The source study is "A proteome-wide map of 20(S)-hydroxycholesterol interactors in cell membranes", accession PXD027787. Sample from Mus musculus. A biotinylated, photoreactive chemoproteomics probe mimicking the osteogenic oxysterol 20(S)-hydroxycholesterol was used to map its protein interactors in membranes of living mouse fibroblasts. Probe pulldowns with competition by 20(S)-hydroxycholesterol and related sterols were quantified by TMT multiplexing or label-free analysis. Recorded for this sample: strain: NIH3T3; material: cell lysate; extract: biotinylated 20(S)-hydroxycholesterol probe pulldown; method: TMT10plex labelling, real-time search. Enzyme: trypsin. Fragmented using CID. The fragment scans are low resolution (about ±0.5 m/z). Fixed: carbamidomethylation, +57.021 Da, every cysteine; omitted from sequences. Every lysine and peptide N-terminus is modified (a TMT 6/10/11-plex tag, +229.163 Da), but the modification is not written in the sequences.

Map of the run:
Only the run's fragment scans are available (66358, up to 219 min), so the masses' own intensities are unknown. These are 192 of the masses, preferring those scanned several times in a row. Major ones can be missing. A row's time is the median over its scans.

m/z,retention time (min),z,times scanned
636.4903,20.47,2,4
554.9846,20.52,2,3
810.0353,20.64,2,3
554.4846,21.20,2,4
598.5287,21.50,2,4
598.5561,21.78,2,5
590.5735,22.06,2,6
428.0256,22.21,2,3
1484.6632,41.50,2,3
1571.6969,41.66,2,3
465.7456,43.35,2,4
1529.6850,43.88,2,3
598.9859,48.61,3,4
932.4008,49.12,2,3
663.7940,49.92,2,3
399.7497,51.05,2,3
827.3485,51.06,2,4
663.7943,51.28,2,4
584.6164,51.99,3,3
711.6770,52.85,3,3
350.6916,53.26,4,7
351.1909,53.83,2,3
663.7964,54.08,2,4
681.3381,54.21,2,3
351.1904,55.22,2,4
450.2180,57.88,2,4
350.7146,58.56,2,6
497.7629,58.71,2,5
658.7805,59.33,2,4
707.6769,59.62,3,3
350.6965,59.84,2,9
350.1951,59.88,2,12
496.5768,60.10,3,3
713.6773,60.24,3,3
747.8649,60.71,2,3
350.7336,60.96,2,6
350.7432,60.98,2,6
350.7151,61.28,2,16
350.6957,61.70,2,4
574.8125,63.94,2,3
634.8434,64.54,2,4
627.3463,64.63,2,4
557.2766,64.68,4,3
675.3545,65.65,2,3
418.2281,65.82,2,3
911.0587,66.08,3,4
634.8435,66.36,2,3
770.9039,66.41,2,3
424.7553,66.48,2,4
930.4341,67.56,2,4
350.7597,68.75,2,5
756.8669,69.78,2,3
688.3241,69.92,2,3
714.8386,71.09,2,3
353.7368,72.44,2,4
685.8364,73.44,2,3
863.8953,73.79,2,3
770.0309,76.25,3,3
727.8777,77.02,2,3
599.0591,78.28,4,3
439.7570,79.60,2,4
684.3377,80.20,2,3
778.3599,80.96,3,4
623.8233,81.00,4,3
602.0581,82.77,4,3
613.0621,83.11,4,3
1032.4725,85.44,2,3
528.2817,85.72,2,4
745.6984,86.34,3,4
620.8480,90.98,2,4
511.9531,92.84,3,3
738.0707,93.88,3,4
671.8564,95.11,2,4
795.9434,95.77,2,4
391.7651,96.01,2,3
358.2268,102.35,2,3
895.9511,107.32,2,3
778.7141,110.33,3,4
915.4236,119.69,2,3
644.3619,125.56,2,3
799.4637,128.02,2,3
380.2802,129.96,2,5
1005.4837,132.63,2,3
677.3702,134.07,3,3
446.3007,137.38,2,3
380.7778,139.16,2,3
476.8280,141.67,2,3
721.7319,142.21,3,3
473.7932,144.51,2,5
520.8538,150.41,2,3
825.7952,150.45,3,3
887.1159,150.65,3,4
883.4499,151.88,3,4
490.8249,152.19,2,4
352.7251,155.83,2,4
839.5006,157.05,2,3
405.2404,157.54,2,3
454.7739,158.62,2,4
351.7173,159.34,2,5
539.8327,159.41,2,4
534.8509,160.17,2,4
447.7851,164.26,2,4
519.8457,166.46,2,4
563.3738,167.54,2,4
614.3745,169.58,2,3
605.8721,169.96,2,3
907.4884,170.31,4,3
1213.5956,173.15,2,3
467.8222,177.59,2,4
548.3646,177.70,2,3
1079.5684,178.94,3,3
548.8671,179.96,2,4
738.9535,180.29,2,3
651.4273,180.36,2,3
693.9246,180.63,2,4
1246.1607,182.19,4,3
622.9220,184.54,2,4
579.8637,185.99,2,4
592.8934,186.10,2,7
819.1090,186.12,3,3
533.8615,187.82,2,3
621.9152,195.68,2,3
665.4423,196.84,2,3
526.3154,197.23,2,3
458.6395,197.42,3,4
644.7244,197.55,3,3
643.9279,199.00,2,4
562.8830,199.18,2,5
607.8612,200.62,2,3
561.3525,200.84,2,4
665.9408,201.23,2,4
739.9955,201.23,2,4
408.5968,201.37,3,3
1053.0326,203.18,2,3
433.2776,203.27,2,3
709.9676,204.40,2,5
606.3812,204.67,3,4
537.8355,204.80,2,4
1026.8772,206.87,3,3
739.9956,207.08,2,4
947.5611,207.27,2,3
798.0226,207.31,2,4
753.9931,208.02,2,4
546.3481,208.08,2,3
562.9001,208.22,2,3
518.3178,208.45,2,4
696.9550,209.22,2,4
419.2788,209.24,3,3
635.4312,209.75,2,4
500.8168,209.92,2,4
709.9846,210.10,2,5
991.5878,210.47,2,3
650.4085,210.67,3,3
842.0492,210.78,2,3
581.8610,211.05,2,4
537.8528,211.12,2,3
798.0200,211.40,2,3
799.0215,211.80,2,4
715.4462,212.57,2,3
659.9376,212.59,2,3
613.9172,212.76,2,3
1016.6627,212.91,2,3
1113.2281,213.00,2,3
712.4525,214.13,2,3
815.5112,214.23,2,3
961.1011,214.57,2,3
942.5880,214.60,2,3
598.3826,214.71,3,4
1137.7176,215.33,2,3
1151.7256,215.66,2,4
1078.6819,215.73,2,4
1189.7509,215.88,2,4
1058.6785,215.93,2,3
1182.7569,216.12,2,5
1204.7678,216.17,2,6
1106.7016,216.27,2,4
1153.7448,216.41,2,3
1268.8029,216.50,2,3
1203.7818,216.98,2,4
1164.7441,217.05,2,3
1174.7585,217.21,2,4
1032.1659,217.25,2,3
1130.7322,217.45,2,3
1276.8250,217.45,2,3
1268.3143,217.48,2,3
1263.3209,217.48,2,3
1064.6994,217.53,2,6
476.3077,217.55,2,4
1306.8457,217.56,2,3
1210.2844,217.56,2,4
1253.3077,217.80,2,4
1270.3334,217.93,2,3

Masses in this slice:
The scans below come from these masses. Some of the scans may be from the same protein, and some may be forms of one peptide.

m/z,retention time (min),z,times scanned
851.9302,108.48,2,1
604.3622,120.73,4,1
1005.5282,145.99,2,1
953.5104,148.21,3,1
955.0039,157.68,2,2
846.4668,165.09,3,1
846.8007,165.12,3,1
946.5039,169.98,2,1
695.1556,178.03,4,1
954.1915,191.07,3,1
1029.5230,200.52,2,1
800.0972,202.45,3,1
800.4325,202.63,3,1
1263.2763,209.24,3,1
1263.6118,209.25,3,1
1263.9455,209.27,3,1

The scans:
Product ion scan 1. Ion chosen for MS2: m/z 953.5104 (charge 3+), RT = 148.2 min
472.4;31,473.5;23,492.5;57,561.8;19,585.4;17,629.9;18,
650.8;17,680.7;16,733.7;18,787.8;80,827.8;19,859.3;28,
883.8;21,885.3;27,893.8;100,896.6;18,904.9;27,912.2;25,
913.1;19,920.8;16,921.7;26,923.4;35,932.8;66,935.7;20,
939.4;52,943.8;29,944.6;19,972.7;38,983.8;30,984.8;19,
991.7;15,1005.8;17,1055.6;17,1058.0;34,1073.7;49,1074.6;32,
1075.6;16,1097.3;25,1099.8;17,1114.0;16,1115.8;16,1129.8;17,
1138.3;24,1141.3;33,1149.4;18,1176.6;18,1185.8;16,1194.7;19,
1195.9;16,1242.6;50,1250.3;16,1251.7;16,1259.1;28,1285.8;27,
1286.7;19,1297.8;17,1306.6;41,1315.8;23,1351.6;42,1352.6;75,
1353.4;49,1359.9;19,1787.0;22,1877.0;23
Sequence: LEICNLTPDTLTCDSYKK
Probability: 99%
Protein: Calpain-2 catalytic subunit (Capn2, O08529)
Peak identities:
733.7 → y(2)
896.6 → y(3)
983.8 → y(4)
492.5 → y(4)²⁺
1359.9 → y(7)
680.7 → y(7)²⁺
787.8 → y(9)²⁺
893.8 → y(11)²⁺
1058.0 → y(14)²⁺
472.4 → b(2)
585.4 → b(3)
972.7 → b(6)
1073.7 → b(7)
1285.8 → b(9)
1242.6 → b(17)²⁺
991.7 → y(13)-H2O²⁺
1055.6 → b(7)-H2O
629.9 → y(6)²⁺ or y(12)³⁺
1259.1 → y(17)²⁺ or y(6)
984.8 → y(4) 13C
1074.6 → b(7) 13C
1286.7 → b(9) 13C

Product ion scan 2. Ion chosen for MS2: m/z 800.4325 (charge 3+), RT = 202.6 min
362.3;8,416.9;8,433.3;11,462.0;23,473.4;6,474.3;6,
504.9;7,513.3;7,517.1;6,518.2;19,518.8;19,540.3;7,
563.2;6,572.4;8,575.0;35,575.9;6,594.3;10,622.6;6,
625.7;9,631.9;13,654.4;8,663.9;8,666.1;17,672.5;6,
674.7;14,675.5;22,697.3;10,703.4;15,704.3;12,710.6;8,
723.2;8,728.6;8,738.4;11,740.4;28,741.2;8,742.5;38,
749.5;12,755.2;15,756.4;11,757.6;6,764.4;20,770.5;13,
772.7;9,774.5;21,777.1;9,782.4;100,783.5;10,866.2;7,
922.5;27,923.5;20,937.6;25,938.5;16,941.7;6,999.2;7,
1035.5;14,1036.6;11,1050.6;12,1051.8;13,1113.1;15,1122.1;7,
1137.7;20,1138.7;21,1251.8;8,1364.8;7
Sequence: YAVCAAGILLSIYAYHVER selected as M+1
Probability: 99%
Protein: Vitamin K epoxide reductase complex subunit 1-like protein 1 (Vkorc1l1, Q6TEK5)
Peak identities:
540.3 → y(4)
703.4 → y(5)
774.5 → y(6)
937.6 → y(7)
1050.6 → y(8)
1137.7 → y(9)
922.5 → b(7)
462.0 → b(7)²⁺
1035.5 → b(8)
575.0 → b(9)²⁺
622.6 → b(10)-H2O²⁺
666.1 → b(11)-H2O²⁺
923.5 → b(7) 13C
938.5 → y(7) 13C
1036.6 → b(8) 13C

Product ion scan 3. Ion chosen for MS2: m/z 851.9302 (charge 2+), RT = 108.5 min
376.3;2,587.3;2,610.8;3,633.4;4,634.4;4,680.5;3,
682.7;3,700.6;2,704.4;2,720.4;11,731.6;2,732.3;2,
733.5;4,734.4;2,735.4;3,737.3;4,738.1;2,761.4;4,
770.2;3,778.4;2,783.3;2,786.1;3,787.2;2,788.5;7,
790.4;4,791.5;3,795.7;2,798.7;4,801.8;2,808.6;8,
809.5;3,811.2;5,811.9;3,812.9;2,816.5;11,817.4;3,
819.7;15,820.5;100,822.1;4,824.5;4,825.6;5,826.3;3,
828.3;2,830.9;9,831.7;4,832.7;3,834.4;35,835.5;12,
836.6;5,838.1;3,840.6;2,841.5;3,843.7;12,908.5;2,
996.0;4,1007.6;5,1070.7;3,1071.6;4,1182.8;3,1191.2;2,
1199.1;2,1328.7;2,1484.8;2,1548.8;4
Sequence: FSM(ox)ALCDQEK
Probability: 90%
Protein: Cytosolic phospholipase A2 (Pla2g4a, P47713)
Peak identities:
376.3 → y(1)
633.4 → y(3)
908.5 → y(5)

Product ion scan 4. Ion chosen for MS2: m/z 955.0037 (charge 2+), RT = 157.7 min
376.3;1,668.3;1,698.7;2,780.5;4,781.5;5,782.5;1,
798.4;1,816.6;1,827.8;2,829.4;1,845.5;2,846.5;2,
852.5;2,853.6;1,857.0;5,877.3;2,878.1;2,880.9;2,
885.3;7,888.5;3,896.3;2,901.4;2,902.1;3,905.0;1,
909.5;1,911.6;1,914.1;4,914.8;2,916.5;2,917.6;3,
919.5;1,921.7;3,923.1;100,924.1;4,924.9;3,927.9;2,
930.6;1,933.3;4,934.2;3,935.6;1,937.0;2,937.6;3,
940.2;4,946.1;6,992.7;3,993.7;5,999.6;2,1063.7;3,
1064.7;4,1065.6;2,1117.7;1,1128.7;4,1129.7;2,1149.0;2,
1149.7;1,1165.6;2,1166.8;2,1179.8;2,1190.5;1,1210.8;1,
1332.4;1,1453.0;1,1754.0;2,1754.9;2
Sequence: YGTFM(ox)APDLFGSK selected as M+1
Probability: 50%
Protein: Cytosolic phospholipase A2 (Pla2g4a, P47713), if the peptide is right
Peak identities:
780.5 → y(5)
992.7 → y(7)
1063.7 → y(8)
845.5 → b(5)
916.5 → b(6)
1128.7 → b(8)
888.5 → a(6)
846.5 → b(5) 13C
1129.7 → b(8) 13C

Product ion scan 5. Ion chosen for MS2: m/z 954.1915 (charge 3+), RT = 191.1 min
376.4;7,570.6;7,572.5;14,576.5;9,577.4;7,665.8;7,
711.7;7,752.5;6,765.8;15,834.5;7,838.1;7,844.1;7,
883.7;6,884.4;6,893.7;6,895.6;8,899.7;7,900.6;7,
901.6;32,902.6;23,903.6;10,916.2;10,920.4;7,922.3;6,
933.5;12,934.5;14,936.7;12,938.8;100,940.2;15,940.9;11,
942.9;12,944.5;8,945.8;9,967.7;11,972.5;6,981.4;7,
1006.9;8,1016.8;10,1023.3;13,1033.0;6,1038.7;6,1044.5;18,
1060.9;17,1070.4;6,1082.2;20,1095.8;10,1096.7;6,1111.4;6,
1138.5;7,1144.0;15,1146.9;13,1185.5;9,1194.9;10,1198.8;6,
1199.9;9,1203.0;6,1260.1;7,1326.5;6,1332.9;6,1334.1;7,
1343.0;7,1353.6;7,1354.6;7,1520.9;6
Sequence: NLLAGGFGGMCLVFVGHPLDTVK
Probability: 99%
Protein: Mitochondrial carnitine/acylcarnitine carrier protein (Slc25a20, Q9Z2Z6)
Peak identities:
376.4 → y(1)
576.5 → y(3)
901.6 → y(6)
1038.7 → y(7)
1095.8 → y(8)
1194.9 → y(9)
572.5 → y(13)³⁺
1082.2 → y(18)²⁺
1203.0 → y(21)²⁺
570.6 → b(3)
1016.8 → b(9)
942.9 → y(15)-H2O²⁺ or b(8)-NH3
1096.7 → y(8) 13C

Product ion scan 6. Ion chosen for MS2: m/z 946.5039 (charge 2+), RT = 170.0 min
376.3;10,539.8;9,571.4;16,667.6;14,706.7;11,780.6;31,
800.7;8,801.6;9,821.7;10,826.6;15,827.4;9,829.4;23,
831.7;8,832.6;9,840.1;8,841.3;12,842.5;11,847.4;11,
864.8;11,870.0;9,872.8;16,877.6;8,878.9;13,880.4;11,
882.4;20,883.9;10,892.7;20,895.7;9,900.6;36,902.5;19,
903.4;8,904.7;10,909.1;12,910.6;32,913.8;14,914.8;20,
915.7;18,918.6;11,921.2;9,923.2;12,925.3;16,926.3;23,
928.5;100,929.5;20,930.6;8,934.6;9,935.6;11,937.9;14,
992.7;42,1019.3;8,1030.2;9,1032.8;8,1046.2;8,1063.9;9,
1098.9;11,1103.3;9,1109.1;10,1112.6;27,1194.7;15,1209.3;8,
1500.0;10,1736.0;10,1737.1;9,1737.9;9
Sequence: YGTFMAPDLFGSK
Probability: 99%
Protein: Cytosolic phospholipase A2 (Pla2g4a, P47713)
Peak identities:
376.3 → y(1)
780.6 → y(5)
895.7 → y(6)
992.7 → y(7)
1194.7 → y(9)
829.4 → b(5)
900.6 → b(6)
1112.6 → b(8)
877.6 → y(6)-H2O
801.6 → a(5)
937.9 → prec-H2O²⁺

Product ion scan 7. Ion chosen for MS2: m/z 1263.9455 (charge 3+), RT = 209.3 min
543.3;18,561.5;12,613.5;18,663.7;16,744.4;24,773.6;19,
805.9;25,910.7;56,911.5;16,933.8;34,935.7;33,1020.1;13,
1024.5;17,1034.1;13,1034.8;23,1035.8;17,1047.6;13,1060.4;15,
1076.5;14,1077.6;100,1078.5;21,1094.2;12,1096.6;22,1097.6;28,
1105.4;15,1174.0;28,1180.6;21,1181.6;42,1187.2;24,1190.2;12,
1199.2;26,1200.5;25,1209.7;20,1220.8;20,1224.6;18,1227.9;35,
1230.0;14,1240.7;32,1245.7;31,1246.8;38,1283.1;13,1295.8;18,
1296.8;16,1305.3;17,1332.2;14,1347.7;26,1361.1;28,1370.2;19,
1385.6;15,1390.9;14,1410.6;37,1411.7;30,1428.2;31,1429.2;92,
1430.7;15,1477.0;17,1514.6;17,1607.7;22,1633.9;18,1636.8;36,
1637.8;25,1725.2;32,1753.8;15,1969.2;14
Sequence: EIADFDIFDDPESPFSTFNFQYPNQAFK selected as M+2
Probability: 60%
Competing matches: EIADFDIFDDPESPFSTFN(deam)FQYPNQAFK selected as M+1 [30%]
Protein: Cytosolic phospholipase A2 (Pla2g4a, P47713)
Peak identities, assuming the first:
933.8 → y(6)
1096.6 → y(7)
1224.6 → y(8)
1076.5 → y(16)²⁺
543.3 → b(3)
1180.6 → b(8)
1295.8 → b(9)
1410.6 → b(10)
1636.8 → b(12)
1428.2 → b(22)²⁺
1477.0 → b(23)²⁺
1200.5 → b(19)-H2O²⁺
1296.8 → b(9) 13C
1411.7 → b(10) 13C
1637.8 → b(12) 13C

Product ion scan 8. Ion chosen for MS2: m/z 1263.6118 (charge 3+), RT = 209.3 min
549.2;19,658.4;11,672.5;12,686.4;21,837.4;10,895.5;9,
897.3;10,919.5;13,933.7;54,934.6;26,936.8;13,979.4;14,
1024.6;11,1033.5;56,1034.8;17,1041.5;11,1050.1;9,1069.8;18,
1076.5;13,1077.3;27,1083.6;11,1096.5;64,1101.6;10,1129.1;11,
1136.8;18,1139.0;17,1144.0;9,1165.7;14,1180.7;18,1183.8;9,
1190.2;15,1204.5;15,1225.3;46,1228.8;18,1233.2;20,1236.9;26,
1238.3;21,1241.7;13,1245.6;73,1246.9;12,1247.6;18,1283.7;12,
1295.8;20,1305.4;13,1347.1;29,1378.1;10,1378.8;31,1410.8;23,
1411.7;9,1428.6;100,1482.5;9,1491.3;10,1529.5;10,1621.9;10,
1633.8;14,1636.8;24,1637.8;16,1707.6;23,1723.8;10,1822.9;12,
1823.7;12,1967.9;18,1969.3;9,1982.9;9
Sequence: EIADFDIFDDPESPFSTFN(deam)FQYPNQAFK
Probability: 55%
Competing matches: EIADFDIFDDPESPFSTFNFQ(deam)YPNQAFK [20%]; EIADFDIFDDPESPFSTFNFQYPNQAFK selected as M+1 [5%]
Protein: Cytosolic phospholipase A2 (Pla2g4a, P47713)
Peak identities, assuming the first:
933.7 → y(6)
1096.5 → y(7)
686.4 → y(9)²⁺
1077.3 → y(16)²⁺
1190.2 → y(18)²⁺
1247.6 → y(19)²⁺
1305.4 → y(20)²⁺
1378.8 → y(21)²⁺
658.4 → b(4)
1180.7 → b(8)
1295.8 → b(9)
1410.8 → b(10)
1636.8 → b(12)
1723.8 → b(13)
1967.9 → b(15)
1347.1 → b(21)²⁺
1428.6 → b(22)²⁺
1069.8 → b(17)-H2O²⁺
1033.5 → b(7) or y(15)²⁺
1633.8 → y(11) or b(26)²⁺
934.6 → y(6) 13C
1411.7 → b(10) 13C
1637.8 → b(12) 13C

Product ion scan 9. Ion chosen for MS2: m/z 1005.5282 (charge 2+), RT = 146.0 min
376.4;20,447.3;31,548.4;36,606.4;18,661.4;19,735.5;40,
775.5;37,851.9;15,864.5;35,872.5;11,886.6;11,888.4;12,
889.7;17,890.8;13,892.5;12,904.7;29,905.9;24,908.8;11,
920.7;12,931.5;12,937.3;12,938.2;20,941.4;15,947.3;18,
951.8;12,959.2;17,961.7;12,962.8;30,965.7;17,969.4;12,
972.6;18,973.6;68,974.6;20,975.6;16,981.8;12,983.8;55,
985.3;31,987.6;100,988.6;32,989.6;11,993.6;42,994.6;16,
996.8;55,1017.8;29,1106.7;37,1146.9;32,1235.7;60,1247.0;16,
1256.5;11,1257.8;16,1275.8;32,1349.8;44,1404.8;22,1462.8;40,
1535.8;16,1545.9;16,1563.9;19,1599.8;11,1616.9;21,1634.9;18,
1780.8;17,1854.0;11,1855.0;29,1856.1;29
Sequence: GSTMEEELENITAK
Probability: 99%
Protein: Cytosolic phospholipase A2 (Pla2g4a, P47713)
Peak identities:
376.4 → y(1)
548.4 → y(3)
661.4 → y(4)
775.5 → y(5)
904.7 → y(6)
1017.8 → y(7)
1146.9 → y(8)
1275.8 → y(9)
1404.8 → y(10)
1535.8 → y(11)
606.4 → b(4)
735.5 → b(5)
864.5 → b(6)
993.6 → b(7)
1106.7 → b(8)
1235.7 → b(9)
1349.8 → b(10)
1462.8 → b(11)
1563.9 → b(12)
1634.9 → b(13)
886.6 → y(6)-H2O
1257.8 → y(9)-H2O
1545.9 → b(12)-H2O
1616.9 → b(13)-H2O
447.3 → a(3) or y(2)
996.8 → prec-H2O²⁺
994.6 → b(7) 13C

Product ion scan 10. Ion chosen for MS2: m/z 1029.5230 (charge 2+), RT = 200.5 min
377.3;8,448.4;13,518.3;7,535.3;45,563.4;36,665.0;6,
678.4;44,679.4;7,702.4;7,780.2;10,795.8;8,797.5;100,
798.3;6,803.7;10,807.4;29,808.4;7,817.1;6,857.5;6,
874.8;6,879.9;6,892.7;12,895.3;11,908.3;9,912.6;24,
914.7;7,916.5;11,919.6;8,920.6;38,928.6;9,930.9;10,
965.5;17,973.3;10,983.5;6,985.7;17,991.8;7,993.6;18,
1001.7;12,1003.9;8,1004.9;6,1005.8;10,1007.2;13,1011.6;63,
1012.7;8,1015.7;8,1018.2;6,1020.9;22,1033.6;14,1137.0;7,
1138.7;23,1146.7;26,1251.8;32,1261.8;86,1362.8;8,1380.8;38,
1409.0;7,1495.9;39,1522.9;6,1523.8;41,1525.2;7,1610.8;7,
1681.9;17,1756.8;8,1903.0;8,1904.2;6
Sequence: FADDELIIDFDNFVR
Probability: 99%
Protein: Calpain-2 catalytic subunit (Capn2, O08529)
Peak identities:
797.5 → y(6)
912.6 → y(7)
1138.7 → y(9)
1251.8 → y(10)
1380.8 → y(11)
1495.9 → y(12)
1610.8 → y(13)
1681.9 → y(14)
377.3 → b(1)
448.4 → b(2)
563.4 → b(3)
678.4 → b(4)
807.4 → b(5)
920.6 → b(6)
1033.6 → b(7)
1146.7 → b(8)
1261.8 → b(9)
1409.0 → b(10)
1523.8 → b(11)
518.3 → y(4)-NH3
1362.8 → y(11)-H2O
1015.7 → b(7)-H2O
535.3 → y(4) or a(3)
1020.9 → prec-H2O²⁺
679.4 → b(4) 13C
798.3 → y(6) 13C
808.4 → b(5) 13C

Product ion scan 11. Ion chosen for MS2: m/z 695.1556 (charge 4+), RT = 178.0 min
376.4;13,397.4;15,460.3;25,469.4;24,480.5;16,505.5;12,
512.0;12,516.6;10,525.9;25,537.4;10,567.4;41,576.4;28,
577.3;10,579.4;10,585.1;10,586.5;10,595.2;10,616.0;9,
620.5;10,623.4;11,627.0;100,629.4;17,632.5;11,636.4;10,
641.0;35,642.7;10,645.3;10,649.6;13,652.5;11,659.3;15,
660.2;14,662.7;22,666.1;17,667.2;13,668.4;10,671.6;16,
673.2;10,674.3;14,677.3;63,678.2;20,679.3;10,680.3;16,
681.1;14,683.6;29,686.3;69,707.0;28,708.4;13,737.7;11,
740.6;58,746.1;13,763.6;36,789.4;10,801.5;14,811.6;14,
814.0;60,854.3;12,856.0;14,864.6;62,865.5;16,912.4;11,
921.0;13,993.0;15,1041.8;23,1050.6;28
Sequence: IHVVDSGLTFNLPYPLILRPQR
Probability: 99%
Protein: Cytosolic phospholipase A2 (Pla2g4a, P47713)
Peak identities:
627.0 → y(10)²⁺
683.6 → y(11)²⁺
740.6 → y(12)²⁺
814.0 → y(13)²⁺
864.6 → y(14)²⁺
921.0 → y(15)²⁺
993.0 → y(17)²⁺
480.5 → b(2)
579.4 → b(3)
397.4 → b(5)²⁺
469.4 → b(7)²⁺
525.9 → b(8)²⁺
576.4 → b(9)²⁺
707.0 → b(11)²⁺
763.6 → b(12)²⁺
1050.6 → b(8) or y(18)²⁺

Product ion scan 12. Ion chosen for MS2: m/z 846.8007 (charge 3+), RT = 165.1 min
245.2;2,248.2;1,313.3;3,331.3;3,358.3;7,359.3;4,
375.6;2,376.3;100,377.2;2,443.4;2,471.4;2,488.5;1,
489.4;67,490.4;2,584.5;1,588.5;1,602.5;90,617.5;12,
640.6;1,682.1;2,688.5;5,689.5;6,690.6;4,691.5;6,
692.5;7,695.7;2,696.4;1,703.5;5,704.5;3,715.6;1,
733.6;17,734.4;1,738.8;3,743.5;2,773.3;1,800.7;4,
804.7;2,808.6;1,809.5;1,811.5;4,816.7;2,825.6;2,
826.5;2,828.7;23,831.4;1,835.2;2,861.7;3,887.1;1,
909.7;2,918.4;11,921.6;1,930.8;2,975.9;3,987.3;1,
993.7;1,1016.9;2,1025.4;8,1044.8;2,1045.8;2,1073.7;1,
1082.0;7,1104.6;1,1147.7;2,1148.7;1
Sequence: LHDLM(ox)YFNTLNNIDVIK selected as M+1
Probability: 80%
Competing matches: LHDLM(ox)YFN(deam)TLNNIDVIK [10%]; LHDLM(ox)YFNTLN(deam)NIDVIK [5%]
Protein: Cytosolic phospholipase A2 (Pla2g4a, P47713)
Peak identities, assuming the first:
376.3 → y(1)
489.4 → y(2)
703.5 → y(4)
930.8 → y(6)
1044.8 → y(7)
804.7 → b(11)²⁺
861.7 → b(12)²⁺
918.4 → b(13)²⁺
358.3 → y(1)-H2O
471.4 → y(2)-H2O
377.2 → y(1) 13C
490.4 → y(2) 13C
704.5 → y(4) 13C

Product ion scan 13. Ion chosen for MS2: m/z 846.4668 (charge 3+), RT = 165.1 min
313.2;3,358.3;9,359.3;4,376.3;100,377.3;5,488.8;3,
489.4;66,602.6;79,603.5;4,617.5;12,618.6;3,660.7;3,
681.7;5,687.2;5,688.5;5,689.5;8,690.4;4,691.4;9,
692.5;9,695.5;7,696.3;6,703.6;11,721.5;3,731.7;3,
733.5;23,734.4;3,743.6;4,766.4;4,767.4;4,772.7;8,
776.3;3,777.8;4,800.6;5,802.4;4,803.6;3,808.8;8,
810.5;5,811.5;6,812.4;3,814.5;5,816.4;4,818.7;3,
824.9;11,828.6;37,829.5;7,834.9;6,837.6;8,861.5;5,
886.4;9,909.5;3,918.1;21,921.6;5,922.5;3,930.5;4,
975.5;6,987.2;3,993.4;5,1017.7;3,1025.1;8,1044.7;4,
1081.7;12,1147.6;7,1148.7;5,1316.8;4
Sequence: LHDLM(ox)YFNTLNNIDVIK
Probability: 99%
Protein: Cytosolic phospholipase A2 (Pla2g4a, P47713)
Peak identities:
376.3 → y(1)
489.4 → y(2)
703.6 → y(4)
930.5 → y(6)
1044.7 → y(7)
687.2 → y(10)²⁺
861.5 → b(12)²⁺
918.1 → b(13)²⁺
1025.1 → b(15)²⁺
1081.7 → b(16)²⁺
358.3 → y(1)-H2O
837.6 → b(5)-H2O
1147.6 → b(7)-H2O
377.3 → y(1) 13C
1148.7 → b(7)-H2O 13C

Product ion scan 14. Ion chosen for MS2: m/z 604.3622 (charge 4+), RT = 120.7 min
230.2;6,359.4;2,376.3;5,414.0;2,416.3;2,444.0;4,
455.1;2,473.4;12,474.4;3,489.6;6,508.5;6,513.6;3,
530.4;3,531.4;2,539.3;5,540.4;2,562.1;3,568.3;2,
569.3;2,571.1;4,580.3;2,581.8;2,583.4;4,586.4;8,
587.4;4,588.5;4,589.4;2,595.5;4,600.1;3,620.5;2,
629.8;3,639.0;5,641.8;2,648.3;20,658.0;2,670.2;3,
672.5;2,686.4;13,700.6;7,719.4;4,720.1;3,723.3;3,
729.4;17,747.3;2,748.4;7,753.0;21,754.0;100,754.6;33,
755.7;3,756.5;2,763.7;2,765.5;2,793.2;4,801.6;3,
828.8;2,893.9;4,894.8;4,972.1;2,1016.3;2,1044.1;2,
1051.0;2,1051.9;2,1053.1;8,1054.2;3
Sequence: EGLKECYVFKPK
Probability: 99%
Protein: Cytosolic phospholipase A2 (Pla2g4a, P47713)
Peak identities:
376.3 → y(1)
473.4 → y(2)
700.6 → y(7)²⁺
686.4 → y(11)³⁺
588.5 → b(6)²⁺
719.4 → b(8)²⁺
648.3 → b(10)³⁺
474.4 → y(2) 13C

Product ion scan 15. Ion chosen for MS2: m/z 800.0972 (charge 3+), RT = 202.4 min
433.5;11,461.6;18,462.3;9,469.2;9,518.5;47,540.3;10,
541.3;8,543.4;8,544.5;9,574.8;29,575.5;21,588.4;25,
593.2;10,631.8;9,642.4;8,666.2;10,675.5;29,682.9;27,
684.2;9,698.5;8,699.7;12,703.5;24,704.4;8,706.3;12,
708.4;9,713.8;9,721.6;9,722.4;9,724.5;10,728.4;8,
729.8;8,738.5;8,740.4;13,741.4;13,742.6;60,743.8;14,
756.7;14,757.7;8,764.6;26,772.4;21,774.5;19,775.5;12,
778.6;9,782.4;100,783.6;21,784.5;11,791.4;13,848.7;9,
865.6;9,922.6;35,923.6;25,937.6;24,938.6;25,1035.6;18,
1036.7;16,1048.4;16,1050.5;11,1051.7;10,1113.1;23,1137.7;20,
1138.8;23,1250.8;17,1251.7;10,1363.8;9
Sequence: YAVCAAGILLSIYAYHVER
Probability: 99%
Protein: Vitamin K epoxide reductase complex subunit 1-like protein 1 (Vkorc1l1, Q6TEK5)
Peak identities:
540.3 → y(4)
703.5 → y(5)
774.5 → y(6)
937.6 → y(7)
1050.5 → y(8)
1137.7 → y(9)
1250.8 → y(10)
1363.8 → y(11)
865.6 → b(6)
922.6 → b(7)
1035.6 → b(8)
518.5 → b(8)²⁺
574.8 → b(9)²⁺
848.7 → b(14)²⁺
1048.4 → b(17)²⁺
704.4 → y(5) 13C
775.5 → y(6) 13C
923.6 → b(7) 13C
1251.7 → y(10) 13C

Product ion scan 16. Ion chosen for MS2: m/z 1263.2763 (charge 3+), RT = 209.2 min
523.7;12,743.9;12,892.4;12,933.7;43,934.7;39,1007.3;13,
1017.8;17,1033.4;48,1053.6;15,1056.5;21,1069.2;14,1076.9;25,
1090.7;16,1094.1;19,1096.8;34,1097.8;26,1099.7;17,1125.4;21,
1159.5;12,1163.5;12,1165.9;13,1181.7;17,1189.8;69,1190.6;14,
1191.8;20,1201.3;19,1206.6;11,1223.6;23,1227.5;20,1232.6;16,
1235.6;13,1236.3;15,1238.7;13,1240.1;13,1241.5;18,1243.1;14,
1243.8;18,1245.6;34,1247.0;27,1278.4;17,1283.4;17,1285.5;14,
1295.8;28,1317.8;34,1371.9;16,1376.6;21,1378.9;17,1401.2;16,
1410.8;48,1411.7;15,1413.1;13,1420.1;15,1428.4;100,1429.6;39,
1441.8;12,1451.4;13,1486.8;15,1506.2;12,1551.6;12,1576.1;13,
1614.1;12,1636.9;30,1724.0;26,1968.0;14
Sequence: EIADFDIFDDPESPFSTFNFQYPNQAFK
Probability: 90%
Protein: Cytosolic phospholipase A2 (Pla2g4a, P47713)
Peak identities:
933.7 → y(6)
1096.8 → y(7)
1371.9 → y(9)
1033.4 → y(15)²⁺
1076.9 → y(16)²⁺
1189.8 → y(18)²⁺
1295.8 → b(9)
1410.8 → b(10)
1636.9 → b(12)
1724.0 → b(13)
1968.0 → b(15)
1428.4 → b(22)²⁺
1097.8 → y(7) 13C
1411.7 → b(10) 13C

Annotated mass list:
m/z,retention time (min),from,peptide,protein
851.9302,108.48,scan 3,FSM(ox)ALCDQEK,Pla2g4a
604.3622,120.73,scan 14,EGLKECYVFKPK,Pla2g4a
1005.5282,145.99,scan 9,GSTMEEELENITAK,Pla2g4a
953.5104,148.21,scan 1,LEICNLTPDTLTCDSYKK,Capn2
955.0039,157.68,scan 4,YGTFM(ox)APDLFGSK selected as M+1 (only a guess),"Pla2g4a, if the peptide is right"
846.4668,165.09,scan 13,LHDLM(ox)YFNTLNNIDVIK,Pla2g4a
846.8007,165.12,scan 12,LHDLM(ox)YFNTLNNIDVIK selected as M+1 (uncertain),Pla2g4a
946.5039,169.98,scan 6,YGTFMAPDLFGSK,Pla2g4a
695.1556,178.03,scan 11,IHVVDSGLTFNLPYPLILRPQR,Pla2g4a
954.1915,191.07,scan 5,NLLAGGFGGMCLVFVGHPLDTVK,Slc25a20
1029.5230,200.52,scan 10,FADDELIIDFDNFVR,Capn2
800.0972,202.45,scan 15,YAVCAAGILLSIYAYHVER,Vkorc1l1
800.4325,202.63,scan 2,YAVCAAGILLSIYAYHVER selected as M+1,Vkorc1l1
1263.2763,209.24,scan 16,EIADFDIFDDPESPFSTFNFQYPNQAFK,Pla2g4a
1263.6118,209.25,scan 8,EIADFDIFDDPESPFSTFN(deam)FQYPNQAFK (modification uncertain),Pla2g4a
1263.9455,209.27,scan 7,EIADFDIFDDPESPFSTFNFQYPNQAFK selected as M+2 (uncertain),Pla2g4a

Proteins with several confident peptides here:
- Scans 1 and 10: 2 peptides of Calpain-2 catalytic subunit (Capn2, O08529). These scans cover residues 338-355 and 650-664 of its 700 residues.
- Scans 3, 6, 7, 8, 9, 11, 12, 13, 14 and 16: 7 peptides of Cytosolic phospholipase A2 (Pla2g4a, P47713). These scans cover residues 146-155, 359-371, 414-427, 544-565, 614-625, 663-690 and 692-708 of its 748 residues. Scan 4 may belong here too.